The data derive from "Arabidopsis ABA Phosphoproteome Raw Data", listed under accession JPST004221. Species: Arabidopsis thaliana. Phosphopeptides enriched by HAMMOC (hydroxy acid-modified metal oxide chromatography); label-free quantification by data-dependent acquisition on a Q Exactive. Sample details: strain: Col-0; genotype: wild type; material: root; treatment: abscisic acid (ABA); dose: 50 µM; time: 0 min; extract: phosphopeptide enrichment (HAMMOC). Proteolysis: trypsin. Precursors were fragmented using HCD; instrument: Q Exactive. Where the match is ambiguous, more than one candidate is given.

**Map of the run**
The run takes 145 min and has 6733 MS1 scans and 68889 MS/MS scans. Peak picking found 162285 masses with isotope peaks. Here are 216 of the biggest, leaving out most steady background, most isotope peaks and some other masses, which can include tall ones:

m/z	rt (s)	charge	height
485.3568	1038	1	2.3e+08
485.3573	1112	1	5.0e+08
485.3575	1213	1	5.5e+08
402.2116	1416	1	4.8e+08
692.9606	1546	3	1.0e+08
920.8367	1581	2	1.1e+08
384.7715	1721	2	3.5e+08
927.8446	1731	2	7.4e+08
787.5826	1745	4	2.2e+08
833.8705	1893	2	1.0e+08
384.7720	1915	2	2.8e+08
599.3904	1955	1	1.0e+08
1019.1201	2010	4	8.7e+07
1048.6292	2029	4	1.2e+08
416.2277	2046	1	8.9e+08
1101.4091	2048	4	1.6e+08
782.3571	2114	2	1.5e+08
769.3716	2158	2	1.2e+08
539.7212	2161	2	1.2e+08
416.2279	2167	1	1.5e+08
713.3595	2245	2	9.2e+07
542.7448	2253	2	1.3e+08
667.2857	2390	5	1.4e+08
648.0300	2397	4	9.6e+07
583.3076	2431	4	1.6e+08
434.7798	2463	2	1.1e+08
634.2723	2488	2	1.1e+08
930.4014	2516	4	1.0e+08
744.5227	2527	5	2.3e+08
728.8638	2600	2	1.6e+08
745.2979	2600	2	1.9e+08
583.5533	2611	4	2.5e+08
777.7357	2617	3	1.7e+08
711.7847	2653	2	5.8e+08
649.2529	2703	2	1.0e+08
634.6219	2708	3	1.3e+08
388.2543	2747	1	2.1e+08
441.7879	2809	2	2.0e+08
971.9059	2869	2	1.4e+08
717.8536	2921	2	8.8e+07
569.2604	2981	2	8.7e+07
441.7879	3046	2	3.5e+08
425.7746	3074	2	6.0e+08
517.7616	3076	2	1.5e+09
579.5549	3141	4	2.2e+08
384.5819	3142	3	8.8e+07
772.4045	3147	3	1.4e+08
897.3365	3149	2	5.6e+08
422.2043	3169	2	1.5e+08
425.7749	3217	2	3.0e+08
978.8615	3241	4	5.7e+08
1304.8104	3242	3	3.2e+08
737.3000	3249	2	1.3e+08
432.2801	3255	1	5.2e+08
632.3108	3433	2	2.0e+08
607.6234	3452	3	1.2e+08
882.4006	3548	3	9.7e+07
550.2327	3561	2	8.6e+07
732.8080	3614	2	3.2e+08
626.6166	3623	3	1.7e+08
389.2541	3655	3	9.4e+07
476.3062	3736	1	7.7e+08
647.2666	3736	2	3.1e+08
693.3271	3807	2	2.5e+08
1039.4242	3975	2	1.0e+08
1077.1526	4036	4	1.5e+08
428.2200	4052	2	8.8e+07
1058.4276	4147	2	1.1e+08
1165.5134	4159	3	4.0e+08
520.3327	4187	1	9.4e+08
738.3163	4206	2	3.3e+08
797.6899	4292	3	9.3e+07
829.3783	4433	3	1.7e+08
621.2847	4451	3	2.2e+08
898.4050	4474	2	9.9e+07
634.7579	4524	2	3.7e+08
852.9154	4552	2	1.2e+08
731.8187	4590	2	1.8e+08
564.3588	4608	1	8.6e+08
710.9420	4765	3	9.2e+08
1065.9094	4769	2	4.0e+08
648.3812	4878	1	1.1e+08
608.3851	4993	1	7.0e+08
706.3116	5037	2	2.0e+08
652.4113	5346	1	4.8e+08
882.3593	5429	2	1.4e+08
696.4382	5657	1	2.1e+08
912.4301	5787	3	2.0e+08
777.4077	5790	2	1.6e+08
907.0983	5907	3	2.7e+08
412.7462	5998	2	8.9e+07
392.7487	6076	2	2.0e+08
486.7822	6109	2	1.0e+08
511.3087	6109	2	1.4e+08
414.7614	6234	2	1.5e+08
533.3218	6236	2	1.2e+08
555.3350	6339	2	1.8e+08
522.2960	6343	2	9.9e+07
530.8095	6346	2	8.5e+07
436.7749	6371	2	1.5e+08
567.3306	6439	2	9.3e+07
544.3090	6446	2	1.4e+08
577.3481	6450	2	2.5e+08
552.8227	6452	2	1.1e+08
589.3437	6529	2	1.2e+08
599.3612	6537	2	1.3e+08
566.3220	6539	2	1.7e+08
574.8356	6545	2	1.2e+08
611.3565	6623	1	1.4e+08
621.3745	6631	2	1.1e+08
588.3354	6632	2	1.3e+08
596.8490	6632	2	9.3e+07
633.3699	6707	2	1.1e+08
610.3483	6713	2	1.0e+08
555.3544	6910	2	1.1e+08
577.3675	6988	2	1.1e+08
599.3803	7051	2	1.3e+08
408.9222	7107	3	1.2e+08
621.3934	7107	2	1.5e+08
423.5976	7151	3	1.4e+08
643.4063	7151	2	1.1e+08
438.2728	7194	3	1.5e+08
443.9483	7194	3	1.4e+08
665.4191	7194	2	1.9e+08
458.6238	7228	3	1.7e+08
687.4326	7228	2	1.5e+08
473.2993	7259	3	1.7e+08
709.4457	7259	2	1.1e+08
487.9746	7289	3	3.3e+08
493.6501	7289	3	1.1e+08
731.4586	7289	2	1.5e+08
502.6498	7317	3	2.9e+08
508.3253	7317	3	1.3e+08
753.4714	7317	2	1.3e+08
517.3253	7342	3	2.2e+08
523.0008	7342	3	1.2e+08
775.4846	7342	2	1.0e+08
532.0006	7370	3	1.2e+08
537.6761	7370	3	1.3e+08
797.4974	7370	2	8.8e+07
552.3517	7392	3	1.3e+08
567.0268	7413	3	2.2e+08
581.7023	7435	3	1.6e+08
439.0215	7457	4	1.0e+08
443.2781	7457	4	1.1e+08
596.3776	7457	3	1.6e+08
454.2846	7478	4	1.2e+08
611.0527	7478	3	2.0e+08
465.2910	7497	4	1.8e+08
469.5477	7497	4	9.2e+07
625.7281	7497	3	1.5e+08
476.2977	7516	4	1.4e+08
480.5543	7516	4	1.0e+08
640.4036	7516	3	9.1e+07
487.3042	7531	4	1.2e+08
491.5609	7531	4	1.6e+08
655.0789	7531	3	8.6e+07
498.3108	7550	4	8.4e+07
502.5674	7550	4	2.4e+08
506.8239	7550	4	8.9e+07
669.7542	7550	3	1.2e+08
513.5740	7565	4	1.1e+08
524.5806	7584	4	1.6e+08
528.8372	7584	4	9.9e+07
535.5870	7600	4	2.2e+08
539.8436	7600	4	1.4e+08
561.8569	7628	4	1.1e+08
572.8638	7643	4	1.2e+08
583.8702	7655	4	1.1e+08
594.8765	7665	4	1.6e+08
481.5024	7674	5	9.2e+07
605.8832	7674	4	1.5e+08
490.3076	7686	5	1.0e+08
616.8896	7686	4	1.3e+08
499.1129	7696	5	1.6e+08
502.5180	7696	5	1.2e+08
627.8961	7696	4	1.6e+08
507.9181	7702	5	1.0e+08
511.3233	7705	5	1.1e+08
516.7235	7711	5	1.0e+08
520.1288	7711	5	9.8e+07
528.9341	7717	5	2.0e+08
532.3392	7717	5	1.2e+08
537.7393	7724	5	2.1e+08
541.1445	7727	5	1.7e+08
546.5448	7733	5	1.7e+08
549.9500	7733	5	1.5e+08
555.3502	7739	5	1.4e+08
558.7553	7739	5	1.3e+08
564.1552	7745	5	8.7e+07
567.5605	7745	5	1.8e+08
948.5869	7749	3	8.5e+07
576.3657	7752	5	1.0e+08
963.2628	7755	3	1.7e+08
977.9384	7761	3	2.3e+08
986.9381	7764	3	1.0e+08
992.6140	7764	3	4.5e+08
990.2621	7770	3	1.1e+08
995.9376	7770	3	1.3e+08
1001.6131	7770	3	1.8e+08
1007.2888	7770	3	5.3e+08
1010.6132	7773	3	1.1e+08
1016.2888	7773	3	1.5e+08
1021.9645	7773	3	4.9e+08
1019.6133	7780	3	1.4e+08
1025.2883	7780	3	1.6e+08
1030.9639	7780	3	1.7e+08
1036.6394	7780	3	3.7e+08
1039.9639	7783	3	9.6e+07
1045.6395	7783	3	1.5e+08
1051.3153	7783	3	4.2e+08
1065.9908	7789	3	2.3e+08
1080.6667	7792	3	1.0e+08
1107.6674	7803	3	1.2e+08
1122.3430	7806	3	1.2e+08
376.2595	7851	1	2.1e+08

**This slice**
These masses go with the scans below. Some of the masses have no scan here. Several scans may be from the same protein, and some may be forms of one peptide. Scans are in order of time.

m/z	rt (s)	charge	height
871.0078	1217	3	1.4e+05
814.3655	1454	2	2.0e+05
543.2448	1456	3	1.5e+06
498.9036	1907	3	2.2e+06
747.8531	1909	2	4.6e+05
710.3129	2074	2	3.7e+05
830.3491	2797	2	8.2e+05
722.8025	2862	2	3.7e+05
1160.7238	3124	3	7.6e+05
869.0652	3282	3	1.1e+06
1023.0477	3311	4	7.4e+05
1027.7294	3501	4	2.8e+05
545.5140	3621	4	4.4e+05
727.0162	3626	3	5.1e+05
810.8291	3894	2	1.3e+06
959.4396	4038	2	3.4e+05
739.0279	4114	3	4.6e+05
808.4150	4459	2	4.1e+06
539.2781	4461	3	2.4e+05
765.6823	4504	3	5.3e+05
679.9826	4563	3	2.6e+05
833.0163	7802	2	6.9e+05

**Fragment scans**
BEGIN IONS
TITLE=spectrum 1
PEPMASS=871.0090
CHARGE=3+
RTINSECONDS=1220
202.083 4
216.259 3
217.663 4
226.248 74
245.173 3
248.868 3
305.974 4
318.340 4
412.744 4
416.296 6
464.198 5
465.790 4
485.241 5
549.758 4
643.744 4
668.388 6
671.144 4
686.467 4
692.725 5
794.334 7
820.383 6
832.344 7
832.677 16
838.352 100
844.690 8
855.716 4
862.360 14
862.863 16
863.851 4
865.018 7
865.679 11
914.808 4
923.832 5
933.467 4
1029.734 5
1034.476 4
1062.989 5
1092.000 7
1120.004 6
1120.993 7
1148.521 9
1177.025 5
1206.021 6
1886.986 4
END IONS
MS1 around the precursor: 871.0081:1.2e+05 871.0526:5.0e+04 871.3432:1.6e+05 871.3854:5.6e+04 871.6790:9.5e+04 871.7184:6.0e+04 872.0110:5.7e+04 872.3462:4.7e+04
Suggested sequence: unassigned

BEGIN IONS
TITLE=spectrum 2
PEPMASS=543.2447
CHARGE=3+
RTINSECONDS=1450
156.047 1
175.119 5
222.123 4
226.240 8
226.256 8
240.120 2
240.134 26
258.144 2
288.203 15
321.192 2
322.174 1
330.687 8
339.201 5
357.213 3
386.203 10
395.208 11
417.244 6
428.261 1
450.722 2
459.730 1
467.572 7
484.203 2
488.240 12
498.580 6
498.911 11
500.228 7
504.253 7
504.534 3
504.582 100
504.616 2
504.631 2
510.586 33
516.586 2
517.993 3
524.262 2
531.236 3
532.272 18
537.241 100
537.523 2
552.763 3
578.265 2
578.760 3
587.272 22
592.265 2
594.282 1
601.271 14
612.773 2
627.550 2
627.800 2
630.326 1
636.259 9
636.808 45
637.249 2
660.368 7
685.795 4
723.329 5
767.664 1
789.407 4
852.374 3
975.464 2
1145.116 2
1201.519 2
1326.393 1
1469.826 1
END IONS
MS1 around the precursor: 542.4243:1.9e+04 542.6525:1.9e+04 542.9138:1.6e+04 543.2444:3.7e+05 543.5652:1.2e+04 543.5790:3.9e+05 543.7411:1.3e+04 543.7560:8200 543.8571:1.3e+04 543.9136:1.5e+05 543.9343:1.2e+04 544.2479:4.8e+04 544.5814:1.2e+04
Suggested sequence: EKVS(ph)EGEEKDELR - high
From: Transducin/WD40 repeat-like superfamily protein (At1g29320, A0A1P8AW47)
Fragment matches: 175.119 = y1 | 240.134 = b2-H2O | 258.144 = b2 | 288.203 = y2 | 322.174 = y5-NH3 2+ | 330.687 = y5 2+ | 339.201 = b3-H2O | 357.213 = b3 | 386.203 = y6-H2O 2+ | 395.208 = y6 2+ | 417.244 = y3 | 450.722 = y7-H2O 2+ | 459.730 = y7 2+ | 488.240 = y8 2+ | 500.228 = y12 3+ | 510.586 = precursor-H3PO4 3+ | 532.272 = y4 | 537.241 = precursor-H2O 3+ | 552.763 = y9 2+ | 587.272 = y10-H3PO4 2+ | 636.259 = y10 2+ | 636.808 = y11-H3PO4 2+ | 660.368 = y5 | 685.795 = y11 2+ | 789.407 = y6 | 975.464 = y8

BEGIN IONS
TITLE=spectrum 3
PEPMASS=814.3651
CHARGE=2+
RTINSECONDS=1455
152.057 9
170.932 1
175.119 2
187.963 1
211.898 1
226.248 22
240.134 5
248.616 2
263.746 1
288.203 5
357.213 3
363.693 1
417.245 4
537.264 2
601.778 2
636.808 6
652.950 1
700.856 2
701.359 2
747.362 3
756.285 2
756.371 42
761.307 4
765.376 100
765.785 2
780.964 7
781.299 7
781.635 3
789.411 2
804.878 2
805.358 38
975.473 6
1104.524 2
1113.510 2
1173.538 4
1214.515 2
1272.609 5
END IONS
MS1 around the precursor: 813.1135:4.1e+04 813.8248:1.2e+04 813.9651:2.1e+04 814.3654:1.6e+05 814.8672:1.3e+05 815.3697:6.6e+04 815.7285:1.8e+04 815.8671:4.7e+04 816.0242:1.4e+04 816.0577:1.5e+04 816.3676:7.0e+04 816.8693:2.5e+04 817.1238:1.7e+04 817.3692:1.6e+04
Same neutral mass as scan 2, in a different charge state and at about the same time. Shared peaks include that scan's b3, y1, y2, y3, y6 and y8.
Suggested sequence: EKVS(ph)EGEEKDELR - high
From: Transducin/WD40 repeat-like superfamily protein (At1g29320, A0A1P8AW47)
Fragment matches: 175.119 = y1 | 240.134 = b2-H2O | 288.203 = y2 | 357.213 = b3 | 417.245 = y3 | 636.808 = y11-H3PO4 2+ | 700.856 = y12-H3PO4 2+ | 701.359 = y12-H3PO4 2+ 13C | 765.376 = precursor-H3PO4 2+ | 789.411 = y6 | 805.358 = precursor-H2O 2+ | 975.473 = y8 | 1104.524 = y9 | 1113.510 = b10-H3PO4 | 1173.538 = y10-H3PO4 | 1272.609 = y11-H3PO4

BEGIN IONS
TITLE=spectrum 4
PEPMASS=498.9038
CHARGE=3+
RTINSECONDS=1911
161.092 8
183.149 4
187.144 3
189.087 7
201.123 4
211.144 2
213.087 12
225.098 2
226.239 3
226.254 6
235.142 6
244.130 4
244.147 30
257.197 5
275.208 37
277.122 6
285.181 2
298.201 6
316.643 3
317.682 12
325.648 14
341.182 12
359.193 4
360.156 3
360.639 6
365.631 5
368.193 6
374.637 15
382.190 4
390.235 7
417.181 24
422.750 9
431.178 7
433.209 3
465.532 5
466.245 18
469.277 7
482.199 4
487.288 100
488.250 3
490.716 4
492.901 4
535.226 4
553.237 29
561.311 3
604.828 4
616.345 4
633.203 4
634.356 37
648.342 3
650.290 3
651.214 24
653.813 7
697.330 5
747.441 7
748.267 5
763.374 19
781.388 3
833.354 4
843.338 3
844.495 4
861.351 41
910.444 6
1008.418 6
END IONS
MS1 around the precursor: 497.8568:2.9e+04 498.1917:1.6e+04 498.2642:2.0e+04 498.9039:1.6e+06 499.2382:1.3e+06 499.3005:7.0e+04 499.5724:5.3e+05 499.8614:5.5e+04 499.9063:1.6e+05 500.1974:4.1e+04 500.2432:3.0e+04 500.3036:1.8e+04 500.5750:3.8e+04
Suggested sequence: TSSHS(ph)APLFPDKK - fairly high / TSS(ph)HSAPLFPDKK - very low
Same sequence; the site is what is uncertain.
From: Hydroxyproline-rich glycoprotein family protein (At5g41100, A0A178UME8)
Fragment matches, assuming the first: 161.092 = a2 | 183.149 = internal PL-CO | 189.087 = b2 | 211.144 = internal PL | 213.087 = internal PD | 225.098 = internal SH | 235.142 = y4-H2O 2+ | 244.130 = internal DK | 244.147 = y4 2+ | 257.197 = y2-H2O | 275.208 = y2 | 277.122 = b6-H3PO4 2+ | 317.682 = y5 2+ | 325.648 = b7-H3PO4 2+ | 341.182 = internal PDK | 360.156 = internal FPD | 365.631 = b7-H2O 2+ | 374.637 = b7 2+ | 382.190 = b8-H3PO4 2+ | 390.235 = y3 | 422.750 = y7 2+ | 431.178 = b8 2+ | 466.245 = precursor-H3PO4 3+ | 469.277 = y4-H2O | 482.199 = b5-H3PO4 | 487.288 = y4 | 488.250 = internal FPDK | 492.901 = precursor-H2O 3+ | 553.237 = b10 2+ | 561.311 = y10-H3PO4 2+ | 604.828 = y11-H3PO4 2+ | 616.345 = y5-H2O | 633.203 = b6-H2O | 634.356 = y5 | 648.342 = y12-H3PO4 2+ | 650.290 = b7-H3PO4 | 651.214 = b6 | 653.813 = y11 2+ | 697.330 = y12 2+ | 747.441 = y6 | 748.267 = b7 | 763.374 = b8-H3PO4 | 833.354 = a8 | 843.338 = b8-H2O | 844.495 = y7 | 861.351 = b8 | 910.444 = b9-H3PO4 | 1008.418 = b9

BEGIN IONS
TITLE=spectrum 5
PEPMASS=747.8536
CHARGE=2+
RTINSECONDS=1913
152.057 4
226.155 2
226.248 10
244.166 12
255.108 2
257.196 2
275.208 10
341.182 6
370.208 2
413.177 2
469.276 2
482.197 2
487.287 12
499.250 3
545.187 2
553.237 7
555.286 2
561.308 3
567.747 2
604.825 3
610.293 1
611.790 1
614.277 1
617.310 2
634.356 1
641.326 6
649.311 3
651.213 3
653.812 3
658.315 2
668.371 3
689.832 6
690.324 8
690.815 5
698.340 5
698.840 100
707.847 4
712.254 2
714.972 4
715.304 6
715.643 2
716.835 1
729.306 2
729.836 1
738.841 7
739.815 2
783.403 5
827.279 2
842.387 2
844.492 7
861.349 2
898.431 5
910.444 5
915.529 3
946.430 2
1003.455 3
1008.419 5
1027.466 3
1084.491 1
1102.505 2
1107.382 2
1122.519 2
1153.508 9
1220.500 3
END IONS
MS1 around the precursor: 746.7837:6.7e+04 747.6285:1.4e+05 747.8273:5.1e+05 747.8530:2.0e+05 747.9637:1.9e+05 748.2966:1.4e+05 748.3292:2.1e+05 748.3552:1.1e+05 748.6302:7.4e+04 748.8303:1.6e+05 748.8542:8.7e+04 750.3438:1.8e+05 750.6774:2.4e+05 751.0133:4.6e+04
The same neutral mass as scan 4, at another charge and at about the same time. Shared peaks include that scan's b8, b9, b10 2+, y2, y4, y5, y7 and y11 2+.
Suggested sequence: TSSHS(ph)APLFPDKK - high
From: Hydroxyproline-rich glycoprotein family protein (At5g41100, A0A178UME8)
Fragment matches: 257.196 = y2-H2O | 275.208 = y2 | 341.182 = internal PDK | 413.177 = b4 | 469.276 = y4-H2O | 482.197 = b5-H3PO4 | 487.287 = y4 | 553.237 = b10 2+ | 561.308 = y10-H3PO4 2+ | 604.825 = y11-H3PO4 2+ | 610.293 = y10 2+ | 634.356 = y5 | 651.213 = b6 | 653.812 = y11 2+ | 738.841 = precursor-H2O 2+ | 844.492 = y7 | 861.349 = b8 | 910.444 = b9-H3PO4 | 915.529 = y8 | 1008.419 = b9 | 1122.519 = b11-H3PO4 | 1220.500 = b11

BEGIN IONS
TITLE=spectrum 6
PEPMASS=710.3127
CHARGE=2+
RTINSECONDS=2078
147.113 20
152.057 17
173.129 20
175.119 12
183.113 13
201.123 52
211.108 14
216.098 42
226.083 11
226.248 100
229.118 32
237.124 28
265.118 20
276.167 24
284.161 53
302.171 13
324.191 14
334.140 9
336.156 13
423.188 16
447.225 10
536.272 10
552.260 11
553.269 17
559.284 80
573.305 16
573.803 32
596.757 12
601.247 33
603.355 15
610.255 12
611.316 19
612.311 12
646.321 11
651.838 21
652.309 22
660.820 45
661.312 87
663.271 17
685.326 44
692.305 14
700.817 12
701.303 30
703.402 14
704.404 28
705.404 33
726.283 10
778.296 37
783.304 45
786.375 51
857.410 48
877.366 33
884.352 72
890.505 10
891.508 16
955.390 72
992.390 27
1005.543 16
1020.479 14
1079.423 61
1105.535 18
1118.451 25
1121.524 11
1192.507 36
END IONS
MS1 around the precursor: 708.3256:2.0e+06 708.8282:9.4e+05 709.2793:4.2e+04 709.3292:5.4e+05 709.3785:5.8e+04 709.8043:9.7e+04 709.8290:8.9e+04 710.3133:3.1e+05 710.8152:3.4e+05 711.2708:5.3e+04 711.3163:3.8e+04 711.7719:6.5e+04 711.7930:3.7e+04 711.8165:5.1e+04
Suggested sequence: LSTYATGS(ph)PGETR - high
From: Potassium transporter 1 (POT1, O22397)
Fragment matches: 173.129 = a2 | 175.119 = y1 | 183.113 = b2-H2O | 201.123 = b2 | 237.124 = internal TY-CO | 265.118 = internal TY | 276.167 = y2 | 284.161 = b3-H2O | 302.171 = b3 | 336.156 = internal TYA | 423.188 = internal STYA | 447.225 = b4-H2O | 536.272 = b5 | 559.284 = y5 | 601.247 = y11-H2O 2+ | 610.255 = y11 2+ | 685.326 = y7-H3PO4 | 701.303 = precursor-H2O 2+ | 726.283 = y6 | 783.304 = y7 | 786.375 = y8-H3PO4 | 857.410 = y9-H3PO4 | 884.352 = y8 | 955.390 = y9 | 1020.479 = y10-H3PO4 | 1118.451 = y10 | 1121.524 = y11-H3PO4

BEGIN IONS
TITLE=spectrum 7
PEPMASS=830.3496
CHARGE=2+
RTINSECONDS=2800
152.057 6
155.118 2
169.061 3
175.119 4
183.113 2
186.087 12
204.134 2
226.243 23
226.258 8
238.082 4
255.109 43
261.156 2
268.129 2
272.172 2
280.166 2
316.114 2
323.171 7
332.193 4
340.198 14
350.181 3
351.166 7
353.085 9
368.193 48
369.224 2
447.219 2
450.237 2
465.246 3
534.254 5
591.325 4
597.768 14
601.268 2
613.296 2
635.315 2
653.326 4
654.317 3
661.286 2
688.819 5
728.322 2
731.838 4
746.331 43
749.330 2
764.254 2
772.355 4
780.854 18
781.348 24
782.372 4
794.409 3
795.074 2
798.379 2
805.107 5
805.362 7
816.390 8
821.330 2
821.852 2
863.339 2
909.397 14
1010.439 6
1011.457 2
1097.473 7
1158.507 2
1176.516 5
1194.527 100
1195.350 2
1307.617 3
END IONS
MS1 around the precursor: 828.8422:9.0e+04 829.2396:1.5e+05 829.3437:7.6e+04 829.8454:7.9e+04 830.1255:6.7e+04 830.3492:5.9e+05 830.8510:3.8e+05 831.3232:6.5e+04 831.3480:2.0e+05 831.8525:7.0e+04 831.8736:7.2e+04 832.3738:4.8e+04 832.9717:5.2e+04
Suggested sequence: GQS(ph)LPSTYPDSDAGGK - high
From: UBP1-associated proteins 1A (UBA1A, Q9SHZ6)
Fragment matches: 169.061 = b2-NH3 | 186.087 = b2 | 204.134 = y2 | 255.109 = b3-H3PO4 | 261.156 = y3 | 332.193 = y4 | 353.085 = b3 | 368.193 = b4-H3PO4 | 447.219 = y5 | 465.246 = b5-H3PO4 | 534.254 = y6 | 597.768 = y12 2+ | 653.326 = b7-H3PO4 | 654.317 = y13 2+ | 661.286 = internal PSTYPD | 688.819 = y14-H3PO4 2+ | 728.322 = y8-H2O | 746.331 = y8 | 816.390 = b8-H3PO4 | 909.397 = y9 | 1010.439 = y10 | 1097.473 = y11 | 1176.516 = y12-H2O | 1194.527 = y12 | 1307.617 = y13

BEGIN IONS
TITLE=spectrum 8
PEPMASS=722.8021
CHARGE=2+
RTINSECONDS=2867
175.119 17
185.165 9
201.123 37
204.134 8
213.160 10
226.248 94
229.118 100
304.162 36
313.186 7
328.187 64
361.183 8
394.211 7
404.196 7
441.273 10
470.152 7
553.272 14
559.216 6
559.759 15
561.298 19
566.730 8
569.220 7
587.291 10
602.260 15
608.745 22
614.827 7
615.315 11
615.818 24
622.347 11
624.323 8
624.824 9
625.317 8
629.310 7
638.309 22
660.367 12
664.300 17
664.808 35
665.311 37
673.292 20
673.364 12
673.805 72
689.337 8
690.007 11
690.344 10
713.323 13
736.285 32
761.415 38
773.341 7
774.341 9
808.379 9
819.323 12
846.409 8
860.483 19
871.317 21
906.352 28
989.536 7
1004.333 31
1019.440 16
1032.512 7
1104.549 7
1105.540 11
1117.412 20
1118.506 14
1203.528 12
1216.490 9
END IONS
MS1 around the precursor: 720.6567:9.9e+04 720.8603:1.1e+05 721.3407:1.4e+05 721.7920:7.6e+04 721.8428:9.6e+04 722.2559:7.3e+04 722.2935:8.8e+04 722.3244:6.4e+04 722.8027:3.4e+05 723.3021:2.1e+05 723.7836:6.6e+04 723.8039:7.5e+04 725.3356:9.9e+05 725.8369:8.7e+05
Suggested sequence: VEVIST(ph)PHGS(ph)MK - fairly high
From: Hydroxyproline-rich glycoprotein family protein (At5g41100, A0A178UME8)
Fragment matches: 185.165 = internal VI-CO | 201.123 = a2 | 213.160 = internal VI | 229.118 = b2 | 328.187 = b3 | 404.196 = y4-H3PO4 | 441.273 = b4 | 559.216 = y9 2+ | 559.759 = y10-H3PO4 2+ | 608.745 = y10 2+ | 638.309 = y6-H3PO4 | 736.285 = y6 | 819.323 = y7-H3PO4 | 906.352 = y8-H3PO4 | 1004.333 = y8 | 1019.440 = y9-H3PO4 | 1117.412 = y9 | 1118.506 = y10-H3PO4 | 1216.490 = y10

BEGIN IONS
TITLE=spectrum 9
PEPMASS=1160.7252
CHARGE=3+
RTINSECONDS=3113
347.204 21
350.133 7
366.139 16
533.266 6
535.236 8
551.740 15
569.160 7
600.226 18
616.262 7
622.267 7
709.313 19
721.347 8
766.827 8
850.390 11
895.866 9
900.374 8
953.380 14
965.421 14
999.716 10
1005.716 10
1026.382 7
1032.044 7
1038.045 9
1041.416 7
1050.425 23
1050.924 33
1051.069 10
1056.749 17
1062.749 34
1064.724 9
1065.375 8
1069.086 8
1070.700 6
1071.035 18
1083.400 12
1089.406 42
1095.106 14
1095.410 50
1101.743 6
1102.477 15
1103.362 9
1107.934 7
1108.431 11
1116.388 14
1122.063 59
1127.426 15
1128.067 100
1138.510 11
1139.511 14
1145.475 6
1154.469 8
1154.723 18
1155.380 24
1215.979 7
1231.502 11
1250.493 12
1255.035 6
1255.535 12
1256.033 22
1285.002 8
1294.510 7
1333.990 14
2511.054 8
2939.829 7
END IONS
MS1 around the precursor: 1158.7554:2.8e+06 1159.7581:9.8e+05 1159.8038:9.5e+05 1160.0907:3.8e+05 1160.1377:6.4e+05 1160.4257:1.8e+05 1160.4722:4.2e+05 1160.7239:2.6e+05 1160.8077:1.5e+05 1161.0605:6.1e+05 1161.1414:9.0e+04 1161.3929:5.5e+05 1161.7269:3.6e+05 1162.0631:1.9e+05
Suggested sequence: unassigned

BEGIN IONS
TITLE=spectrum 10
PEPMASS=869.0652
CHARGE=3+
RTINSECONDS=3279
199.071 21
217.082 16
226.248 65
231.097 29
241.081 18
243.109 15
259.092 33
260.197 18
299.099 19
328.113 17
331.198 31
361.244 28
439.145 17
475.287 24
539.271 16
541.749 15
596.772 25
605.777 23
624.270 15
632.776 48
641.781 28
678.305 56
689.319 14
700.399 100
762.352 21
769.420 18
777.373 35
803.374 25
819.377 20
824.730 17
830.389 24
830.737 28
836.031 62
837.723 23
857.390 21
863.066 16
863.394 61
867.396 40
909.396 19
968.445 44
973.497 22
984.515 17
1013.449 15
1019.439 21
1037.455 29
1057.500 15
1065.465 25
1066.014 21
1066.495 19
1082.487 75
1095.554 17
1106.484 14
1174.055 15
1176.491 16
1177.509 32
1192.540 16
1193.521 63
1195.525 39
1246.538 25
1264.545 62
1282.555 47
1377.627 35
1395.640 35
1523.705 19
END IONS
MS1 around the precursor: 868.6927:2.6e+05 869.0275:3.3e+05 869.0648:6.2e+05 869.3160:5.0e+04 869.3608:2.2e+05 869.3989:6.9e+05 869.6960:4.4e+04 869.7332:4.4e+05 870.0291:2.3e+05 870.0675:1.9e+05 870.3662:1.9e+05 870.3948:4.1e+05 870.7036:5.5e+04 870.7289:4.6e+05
Suggested sequence: EESEPSHIQSASIQNTS(ph)PQNTLK - high
From: Uncharacterized protein T13M11.5 (T13M11.5, Q9SYA5)
Fragment matches: 199.071 = internal ES-H2O | 217.082 = internal ES | 231.097 = a2 | 241.081 = b2-H2O | 243.109 = internal QN | 259.092 = b2 | 260.197 = y2 | 328.113 = b3-H2O | 361.244 = y3 | 475.287 = y4 | 541.749 = y9 2+ | 596.772 = y10-H2O 2+ | 605.777 = y10 2+ | 632.776 = b12-H2O 2+ | 641.781 = b12 2+ | 689.319 = b13-H2O 2+ | 700.399 = y6 | 762.352 = b14 2+ | 769.420 = y7-H3PO4 | 819.377 = b15 2+ | 863.066 = precursor-H2O 3+ | 863.394 = precursor-NH3 3+ | 867.396 = y7 | 909.396 = b8 | 968.445 = y8 | 984.515 = y9-H3PO4 | 1019.439 = b9-H2O | 1037.455 = b9 | 1057.500 = y19-NH3 2+ | 1065.465 = y9-NH3 | 1066.014 = y19 2+ | 1082.487 = y9 | 1106.484 = b10-H2O | 1174.055 = y21 2+ | 1177.509 = b11-H2O | 1192.540 = y10-H2O | 1193.521 = y10-NH3 | 1195.525 = b11 | 1264.545 = b12-H2O | 1282.555 = b12 | 1377.627 = b13-H2O | 1395.640 = b13 | 1523.705 = b14

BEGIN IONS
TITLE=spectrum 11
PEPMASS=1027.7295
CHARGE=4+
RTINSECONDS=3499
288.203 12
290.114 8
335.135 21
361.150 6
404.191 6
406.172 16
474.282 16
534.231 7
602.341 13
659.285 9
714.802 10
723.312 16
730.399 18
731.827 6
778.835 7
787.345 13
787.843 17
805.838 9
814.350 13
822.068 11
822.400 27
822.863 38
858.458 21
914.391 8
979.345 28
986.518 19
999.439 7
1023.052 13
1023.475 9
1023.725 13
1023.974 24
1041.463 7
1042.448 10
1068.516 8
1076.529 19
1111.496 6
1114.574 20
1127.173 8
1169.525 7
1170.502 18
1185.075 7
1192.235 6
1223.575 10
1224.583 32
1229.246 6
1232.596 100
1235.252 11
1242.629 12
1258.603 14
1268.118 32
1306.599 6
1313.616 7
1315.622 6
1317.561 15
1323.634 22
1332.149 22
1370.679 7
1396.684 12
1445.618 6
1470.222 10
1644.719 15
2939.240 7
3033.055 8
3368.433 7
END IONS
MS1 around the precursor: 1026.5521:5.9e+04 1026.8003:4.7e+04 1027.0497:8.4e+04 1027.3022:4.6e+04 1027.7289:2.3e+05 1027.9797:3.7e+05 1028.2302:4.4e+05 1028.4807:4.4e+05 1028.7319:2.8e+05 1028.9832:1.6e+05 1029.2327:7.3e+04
Suggested sequence: GNYAQNHQQQFQQAPSQPHQYQQQQQQQQQWLR via the M+1 peak - fairly high
From: DEAD-box ATP-dependent RNA helicase 8 (RH8, Q8RXK6)
Fragment matches: 288.203 = y2 | 335.135 = b3 | 404.191 = internal QQF | 406.172 = b4 | 474.282 = y3 | 534.231 = b5 | 602.341 = y4 | 730.399 = y5 | 822.068 = y19 3+ | 822.400 = y19 3+ 13C | 858.458 = y6 | 986.518 = y7 | 1076.529 = y16 2+ | 1114.574 = y8 | 1232.596 = y19 2+ | 1242.629 = y9 | 1268.118 = y20 2+ | 1323.634 = y21-NH3 2+ | 1332.149 = y21 2+

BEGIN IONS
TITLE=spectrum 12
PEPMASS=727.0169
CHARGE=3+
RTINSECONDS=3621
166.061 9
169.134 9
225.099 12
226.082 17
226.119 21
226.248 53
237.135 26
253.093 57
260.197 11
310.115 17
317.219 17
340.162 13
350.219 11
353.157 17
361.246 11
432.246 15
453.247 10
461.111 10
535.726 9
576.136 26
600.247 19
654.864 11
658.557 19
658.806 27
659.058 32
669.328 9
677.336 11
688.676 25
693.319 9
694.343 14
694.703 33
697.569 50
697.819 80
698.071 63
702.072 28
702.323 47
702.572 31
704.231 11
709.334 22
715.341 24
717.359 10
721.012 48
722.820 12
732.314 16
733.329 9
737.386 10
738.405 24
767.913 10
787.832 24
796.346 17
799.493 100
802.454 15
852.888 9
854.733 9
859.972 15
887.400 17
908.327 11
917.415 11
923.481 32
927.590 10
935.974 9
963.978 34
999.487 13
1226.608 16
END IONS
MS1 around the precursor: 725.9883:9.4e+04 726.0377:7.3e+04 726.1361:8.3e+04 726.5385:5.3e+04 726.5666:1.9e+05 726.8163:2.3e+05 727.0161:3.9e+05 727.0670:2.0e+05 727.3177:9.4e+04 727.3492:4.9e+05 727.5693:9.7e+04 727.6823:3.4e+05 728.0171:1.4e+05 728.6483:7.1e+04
Suggested sequence: DHGC(triox)DKGFENTKPVLETIK - fairly high
From: Dienelactone hydrolase domain-containing protein (At3g23600, A0A654FBX6)
Fragment matches: 225.099 = a2 | 237.135 = y4-NH3 2+ | 253.093 = b2 | 260.197 = y2 | 310.115 = b3 | 361.246 = y3 | 461.111 = b4 | 576.136 = b5 | 688.676 = y18 3+ | 704.231 = b6 | 721.012 = precursor-H2O 3+ | 738.405 = y13 2+ | 799.493 = y7 | 802.454 = y14 2+ | 859.972 = y15 2+ | 908.327 = b8 | 927.590 = y8 | 963.978 = y17 2+

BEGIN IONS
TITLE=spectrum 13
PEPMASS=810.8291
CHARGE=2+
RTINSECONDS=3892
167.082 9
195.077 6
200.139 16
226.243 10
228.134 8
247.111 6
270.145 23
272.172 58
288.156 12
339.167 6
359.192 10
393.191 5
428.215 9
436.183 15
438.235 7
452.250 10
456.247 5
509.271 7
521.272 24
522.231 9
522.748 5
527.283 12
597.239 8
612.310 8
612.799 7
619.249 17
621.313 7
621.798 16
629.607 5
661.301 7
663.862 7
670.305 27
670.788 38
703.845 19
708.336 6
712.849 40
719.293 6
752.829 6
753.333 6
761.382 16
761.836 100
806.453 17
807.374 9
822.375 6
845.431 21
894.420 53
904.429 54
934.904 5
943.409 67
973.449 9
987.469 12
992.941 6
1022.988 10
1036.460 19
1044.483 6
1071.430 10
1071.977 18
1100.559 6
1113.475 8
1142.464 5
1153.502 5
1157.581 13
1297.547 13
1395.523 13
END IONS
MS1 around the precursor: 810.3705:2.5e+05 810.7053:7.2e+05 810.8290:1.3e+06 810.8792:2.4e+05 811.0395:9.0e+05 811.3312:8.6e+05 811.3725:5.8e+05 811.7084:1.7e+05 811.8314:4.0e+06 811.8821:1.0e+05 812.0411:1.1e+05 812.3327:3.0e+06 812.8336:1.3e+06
Suggested sequence: IS(ph)PTAS(ph)PPLASS(ph)PR - fairly high
From: Hydroxyproline-rich glycoprotein family protein (At5g41100, A0A178UME8)
Fragment matches: 270.145 = internal PTA | 272.172 = y2 | 452.250 = b5-H3PO4 | 522.748 = y10-H3PO4 2+ | 597.239 = y5 | 619.249 = b6-H3PO4 | 621.798 = y12-H3PO4 2+ | 670.788 = y12 2+ | 761.836 = precursor-H3PO4 2+ | 806.453 = y8-H3PO4 | 807.374 = y7 | 904.429 = y8 | 973.449 = y9-H3PO4 | 1044.483 = y10-H3PO4 | 1071.430 = y9 | 1142.464 = y10

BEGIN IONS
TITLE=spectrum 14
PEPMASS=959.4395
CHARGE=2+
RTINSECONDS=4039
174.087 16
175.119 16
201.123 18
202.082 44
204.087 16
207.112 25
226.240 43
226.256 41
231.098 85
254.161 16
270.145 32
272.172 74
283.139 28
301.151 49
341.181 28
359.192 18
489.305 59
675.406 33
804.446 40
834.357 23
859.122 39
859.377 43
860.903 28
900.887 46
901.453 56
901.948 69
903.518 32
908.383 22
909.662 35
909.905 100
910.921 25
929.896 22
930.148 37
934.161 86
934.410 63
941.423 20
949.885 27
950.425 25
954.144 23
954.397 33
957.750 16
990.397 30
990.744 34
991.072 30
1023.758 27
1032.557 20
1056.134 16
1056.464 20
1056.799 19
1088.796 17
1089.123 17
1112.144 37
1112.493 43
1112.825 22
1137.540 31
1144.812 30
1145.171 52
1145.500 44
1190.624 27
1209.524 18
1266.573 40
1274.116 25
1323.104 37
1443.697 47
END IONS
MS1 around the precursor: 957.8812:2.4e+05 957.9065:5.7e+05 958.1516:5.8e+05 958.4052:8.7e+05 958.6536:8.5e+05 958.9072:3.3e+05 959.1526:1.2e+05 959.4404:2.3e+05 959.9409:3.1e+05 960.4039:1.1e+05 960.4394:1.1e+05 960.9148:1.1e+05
Suggested sequence: ISSAS(ph)SDGTEVESVGTAIK - low / ISSASS(ph)DGTEVESVGTAIK - very low
Same sequence; the site is what is uncertain.
From: Protein JASON (JASON, F4IDQ5)
Fragment matches, assuming the first: 201.123 = b2 | 270.145 = b3-H2O | 341.181 = b4-H2O | 359.192 = b4 | 489.305 = y5 | 675.406 = y7 | 804.446 = y8 | 859.377 = y17 2+ | 903.518 = y9 | 950.425 = precursor-H2O 2+ | 1032.557 = y10 | 1145.500 = b12-H3PO4 | 1190.624 = y12

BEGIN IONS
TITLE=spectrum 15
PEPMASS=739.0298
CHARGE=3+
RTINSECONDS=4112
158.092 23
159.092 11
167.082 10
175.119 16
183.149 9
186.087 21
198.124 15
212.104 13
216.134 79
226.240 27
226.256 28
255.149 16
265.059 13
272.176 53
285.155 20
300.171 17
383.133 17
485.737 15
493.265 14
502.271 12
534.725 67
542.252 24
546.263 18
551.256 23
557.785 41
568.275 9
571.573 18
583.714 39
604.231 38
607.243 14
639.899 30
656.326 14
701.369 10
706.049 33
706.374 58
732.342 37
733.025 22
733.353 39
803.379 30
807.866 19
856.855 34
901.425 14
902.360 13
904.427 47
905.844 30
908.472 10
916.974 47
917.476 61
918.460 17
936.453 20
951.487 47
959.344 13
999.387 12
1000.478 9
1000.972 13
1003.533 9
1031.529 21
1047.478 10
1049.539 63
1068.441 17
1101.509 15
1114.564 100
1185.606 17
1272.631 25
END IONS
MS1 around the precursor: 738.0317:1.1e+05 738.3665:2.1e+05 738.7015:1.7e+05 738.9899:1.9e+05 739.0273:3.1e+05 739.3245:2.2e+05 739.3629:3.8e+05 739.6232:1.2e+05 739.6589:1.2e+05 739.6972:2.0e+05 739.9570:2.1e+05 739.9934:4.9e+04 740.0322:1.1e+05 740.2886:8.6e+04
Suggested sequence: SKS(ph)PGLVGHSAPLTAWNQER - high
From: Hydroxyproline-rich glycoprotein family protein (At5g41100, A0A178UME8)
Fragment matches: 158.092 = y1-NH3 | 159.092 = W immonium | 175.119 = y1 | 198.124 = b2-H2O | 216.134 = b2 | 265.059 = internal S(ph)P | 285.155 = b3-H3PO4 | 383.133 = b3 | 502.271 = b11-H3PO4 2+ | 542.252 = b11-H2O 2+ | 546.263 = y4 | 551.256 = b11 2+ | 557.785 = y9 2+ | 656.326 = b13 2+ | 706.374 = precursor-H3PO4 3+ | 732.342 = y5 | 733.025 = precursor-H2O 3+ | 733.353 = precursor-NH3 3+ | 803.379 = y6 | 904.427 = y7 | 916.974 = y17 2+ | 917.476 = y17 2+ 13C | 951.487 = y18-H3PO4 2+ | 1000.478 = y18 2+ | 1000.972 = y18 2+ 13C | 1003.533 = b11-H3PO4 | 1101.509 = b11 | 1114.564 = y9 | 1185.606 = y10 | 1272.631 = y11

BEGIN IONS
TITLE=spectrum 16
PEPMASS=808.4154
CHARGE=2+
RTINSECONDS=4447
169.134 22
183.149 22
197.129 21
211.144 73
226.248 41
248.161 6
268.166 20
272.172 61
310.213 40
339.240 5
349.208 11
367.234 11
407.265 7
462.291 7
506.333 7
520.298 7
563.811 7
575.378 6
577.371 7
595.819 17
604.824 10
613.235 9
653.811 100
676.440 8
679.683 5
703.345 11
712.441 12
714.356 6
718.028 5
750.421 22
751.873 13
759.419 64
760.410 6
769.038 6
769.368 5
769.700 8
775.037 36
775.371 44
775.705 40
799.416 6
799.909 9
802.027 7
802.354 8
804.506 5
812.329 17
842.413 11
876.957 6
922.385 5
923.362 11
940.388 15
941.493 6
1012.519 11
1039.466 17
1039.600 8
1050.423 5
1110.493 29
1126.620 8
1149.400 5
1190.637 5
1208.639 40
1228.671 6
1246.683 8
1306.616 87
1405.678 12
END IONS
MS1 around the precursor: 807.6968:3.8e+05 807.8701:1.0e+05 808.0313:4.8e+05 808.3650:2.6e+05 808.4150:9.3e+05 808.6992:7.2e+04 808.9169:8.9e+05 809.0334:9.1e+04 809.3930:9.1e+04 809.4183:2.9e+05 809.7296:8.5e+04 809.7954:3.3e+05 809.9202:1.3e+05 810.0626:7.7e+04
Suggested sequence: LPVPVAVQAQSSS(ph)PR - fairly high / LPVPVAVQAQS(ph)SSPR - very low / LPVPVAVQAQSS(ph)SPR - very low
Same sequence; the site is what is uncertain.
From: Hydroxyproline-rich glycoprotein family protein (At5g41100, A0A178UME8)
Fragment matches, assuming the first: 169.134 = internal PV-CO | 183.149 = a2 | 197.129 = internal PV | 211.144 = b2 | 268.166 = internal PVA | 272.172 = y2 | 310.213 = b3 | 367.234 = internal VPVA | 407.265 = b4 | 506.333 = b5 | 577.371 = b6 | 604.824 = y12-H3PO4 2+ | 613.235 = y5 | 653.811 = y12 2+ | 676.440 = b7 | 703.345 = y13 2+ | 714.356 = y7-H3PO4 | 751.873 = y14 2+ | 759.419 = precursor-H3PO4 2+ | 799.416 = precursor-H2O 2+ | 799.909 = precursor-NH3 2+ | 812.329 = y7 | 842.413 = y8-H3PO4 | 922.385 = y8-H2O | 923.362 = y8-NH3 | 940.388 = y8 | 1012.519 = y10-H3PO4 | 1039.466 = y9 | 1110.493 = y10 | 1208.639 = y12-H3PO4 | 1246.683 = b13-H3PO4 | 1306.616 = y12 | 1405.678 = y13

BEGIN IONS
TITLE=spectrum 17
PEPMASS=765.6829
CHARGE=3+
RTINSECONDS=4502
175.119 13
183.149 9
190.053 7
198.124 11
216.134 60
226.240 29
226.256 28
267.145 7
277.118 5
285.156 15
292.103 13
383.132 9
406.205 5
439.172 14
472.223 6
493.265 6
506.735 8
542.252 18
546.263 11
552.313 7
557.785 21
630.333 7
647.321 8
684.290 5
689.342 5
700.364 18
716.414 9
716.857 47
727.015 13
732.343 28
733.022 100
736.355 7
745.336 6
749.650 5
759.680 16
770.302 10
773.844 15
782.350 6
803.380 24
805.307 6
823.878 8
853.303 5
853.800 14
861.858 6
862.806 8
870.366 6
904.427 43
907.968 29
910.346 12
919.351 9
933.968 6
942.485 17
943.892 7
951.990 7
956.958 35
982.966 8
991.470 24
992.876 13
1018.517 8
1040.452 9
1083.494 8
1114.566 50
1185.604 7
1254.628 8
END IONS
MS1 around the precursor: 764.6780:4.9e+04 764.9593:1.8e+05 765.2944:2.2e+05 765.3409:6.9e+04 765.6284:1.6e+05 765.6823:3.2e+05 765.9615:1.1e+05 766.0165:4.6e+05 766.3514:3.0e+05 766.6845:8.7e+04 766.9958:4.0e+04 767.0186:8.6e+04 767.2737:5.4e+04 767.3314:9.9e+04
Compared with scan 15, the neutral mass is about 79.96 Da heavier. Shared peaks include that scan's y1, y4, y5, y6, y7, y9, y9 2+ and y10. Moved by the same mass, divided by the ion's charge: scan 15's y17 2+ to 956.958, y18 2+ to 1040.452.
Suggested sequence: SKS(ph)PGLVGHS(ph)APLTAWNQER - high
From: Hydroxyproline-rich glycoprotein family protein (At5g41100, A0A178UME8)
Fragment matches: 175.119 = y1 | 198.124 = b2-H2O | 216.134 = b2 | 285.156 = b3-H3PO4 | 383.132 = b3 | 472.223 = b9 2+ | 506.735 = b10-H3PO4 2+ | 542.252 = b11-H3PO4 2+ | 546.263 = y4 | 552.313 = b6-H3PO4 | 557.785 = y9 2+ | 647.321 = b13-H3PO4 2+ | 732.343 = y5 | 733.022 = precursor-H3PO4 3+ | 745.336 = y12 2+ | 759.680 = precursor-H2O 3+ | 773.844 = y13 2+ | 782.350 = b15 2+ | 803.380 = y6 | 904.427 = y7 | 907.968 = y17-H3PO4 2+ | 956.958 = y17 2+ | 991.470 = y18-H3PO4 2+ | 1040.452 = y18 2+ | 1083.494 = b11-H3PO4 | 1114.566 = y9 | 1185.604 = y10 | 1254.628 = y11-H3PO4

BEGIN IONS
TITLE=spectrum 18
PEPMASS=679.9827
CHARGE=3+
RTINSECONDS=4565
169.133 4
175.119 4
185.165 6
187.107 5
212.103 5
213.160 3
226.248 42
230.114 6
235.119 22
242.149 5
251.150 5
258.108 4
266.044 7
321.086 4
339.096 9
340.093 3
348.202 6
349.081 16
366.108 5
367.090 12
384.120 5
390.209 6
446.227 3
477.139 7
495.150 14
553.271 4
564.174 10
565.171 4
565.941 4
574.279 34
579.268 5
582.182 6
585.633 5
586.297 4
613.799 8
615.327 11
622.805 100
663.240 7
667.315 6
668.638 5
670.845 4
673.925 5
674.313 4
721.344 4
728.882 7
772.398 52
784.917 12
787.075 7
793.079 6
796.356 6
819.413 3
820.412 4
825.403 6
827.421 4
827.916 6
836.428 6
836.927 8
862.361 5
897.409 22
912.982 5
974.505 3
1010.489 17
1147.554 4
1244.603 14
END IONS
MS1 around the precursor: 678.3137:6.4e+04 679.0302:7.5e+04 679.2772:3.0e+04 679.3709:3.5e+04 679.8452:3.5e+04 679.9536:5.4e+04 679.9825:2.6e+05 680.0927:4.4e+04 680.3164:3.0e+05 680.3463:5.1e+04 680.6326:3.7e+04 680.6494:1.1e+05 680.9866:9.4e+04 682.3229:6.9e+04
Suggested sequence: C(triox)NTQSVIPHLTENYGASR - fairly high
From: Ubiquitin-activating enzyme E1 1 (UBA1, P93028)
Fragment matches: 175.119 = y1 | 185.165 = internal VI-CO | 187.107 = internal SV | 212.103 = internal TQ-H2O | 213.160 = internal VI | 230.114 = internal TQ | 235.119 = internal PH | 251.150 = internal HL | 266.044 = b2 | 339.096 = a3 | 348.202 = internal IPH | 349.081 = b3-H2O | 367.090 = b3 | 390.209 = y4 | 477.139 = b4-H2O | 495.150 = b4 | 553.271 = y5 | 564.174 = b5-H2O | 574.279 = y10 2+ | 582.182 = b5 | 613.799 = y11-H2O 2+ | 622.805 = y11 2+ | 663.240 = b6-H2O | 667.315 = y6 | 674.313 = precursor-NH3 3+ | 728.882 = y13 2+ | 772.398 = y14 2+ | 796.356 = y7 | 827.421 = y15-H2O 2+ | 827.916 = y15-NH3 2+ | 836.428 = y15 2+ | 836.927 = y15 2+ 13C | 897.409 = y8 | 1010.489 = y9 | 1147.554 = y10 | 1244.603 = y11

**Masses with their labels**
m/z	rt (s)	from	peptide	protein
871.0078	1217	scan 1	unlabelled	-
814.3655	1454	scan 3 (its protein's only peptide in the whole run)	EKVS(ph)EGEEKDELR	Transducin/WD40 repeat-like superfamily protein (A0A1P8AW47) (rests on one peptide)
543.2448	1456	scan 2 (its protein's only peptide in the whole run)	EKVS(ph)EGEEKDELR	Transducin/WD40 repeat-like superfamily protein (A0A1P8AW47) (rests on one peptide)
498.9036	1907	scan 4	TSSHS(ph)APLFPDKK (site uncertain)	Hydroxyproline-rich glycoprotein family protein (A0A178UME8)
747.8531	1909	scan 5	TSSHS(ph)APLFPDKK	Hydroxyproline-rich glycoprotein family protein (A0A178UME8)
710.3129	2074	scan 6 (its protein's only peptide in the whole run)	LSTYATGS(ph)PGETR	POT1 (rests on one peptide)
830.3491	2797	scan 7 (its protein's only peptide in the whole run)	GQS(ph)LPSTYPDSDAGGK	UBA1A (rests on one peptide)
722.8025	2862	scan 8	VEVIST(ph)PHGS(ph)MK	Hydroxyproline-rich glycoprotein family protein (A0A178UME8)
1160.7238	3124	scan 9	unlabelled	-
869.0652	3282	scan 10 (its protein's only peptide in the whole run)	EESEPSHIQSASIQNTS(ph)PQNTLK	T13M11.5 (rests on one peptide)
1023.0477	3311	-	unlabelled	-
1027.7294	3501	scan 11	GNYAQNHQQQFQQAPSQPHQYQQQQQQQQQWLR via the M+1 peak	RH8
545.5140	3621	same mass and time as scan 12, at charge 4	DHGC(triox)DKGFENTKPVLETIK	Dienelactone hydrolase domain-containing protein (A0A654FBX6)
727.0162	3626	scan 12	DHGC(triox)DKGFENTKPVLETIK	Dienelactone hydrolase domain-containing protein (A0A654FBX6)
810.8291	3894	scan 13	IS(ph)PTAS(ph)PPLASS(ph)PR	Hydroxyproline-rich glycoprotein family protein (A0A178UME8)
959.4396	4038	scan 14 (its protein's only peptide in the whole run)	ISSAS(ph)SDGTEVESVGTAIK (site uncertain)	JASON (rests on one peptide)
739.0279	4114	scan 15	SKS(ph)PGLVGHSAPLTAWNQER	Hydroxyproline-rich glycoprotein family protein (A0A178UME8)
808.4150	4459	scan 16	LPVPVAVQAQSSS(ph)PR (site uncertain)	Hydroxyproline-rich glycoprotein family protein (A0A178UME8)
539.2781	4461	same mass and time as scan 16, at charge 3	LPVPVAVQAQSSS(ph)PR (site uncertain)	Hydroxyproline-rich glycoprotein family protein (A0A178UME8)
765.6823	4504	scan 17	SKS(ph)PGLVGHS(ph)APLTAWNQER	Hydroxyproline-rich glycoprotein family protein (A0A178UME8)
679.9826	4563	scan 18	C(triox)NTQSVIPHLTENYGASR	UBA1
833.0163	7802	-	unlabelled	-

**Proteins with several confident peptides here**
- Scans 4, 5, 8, 13, 15, 16 and 17: 5 peptides of Hydroxyproline-rich glycoprotein family protein (At5g41100, A0A178UME8). These scans cover residues 279-290, 326-338, 426-454 and 474-493 of its 586 residues.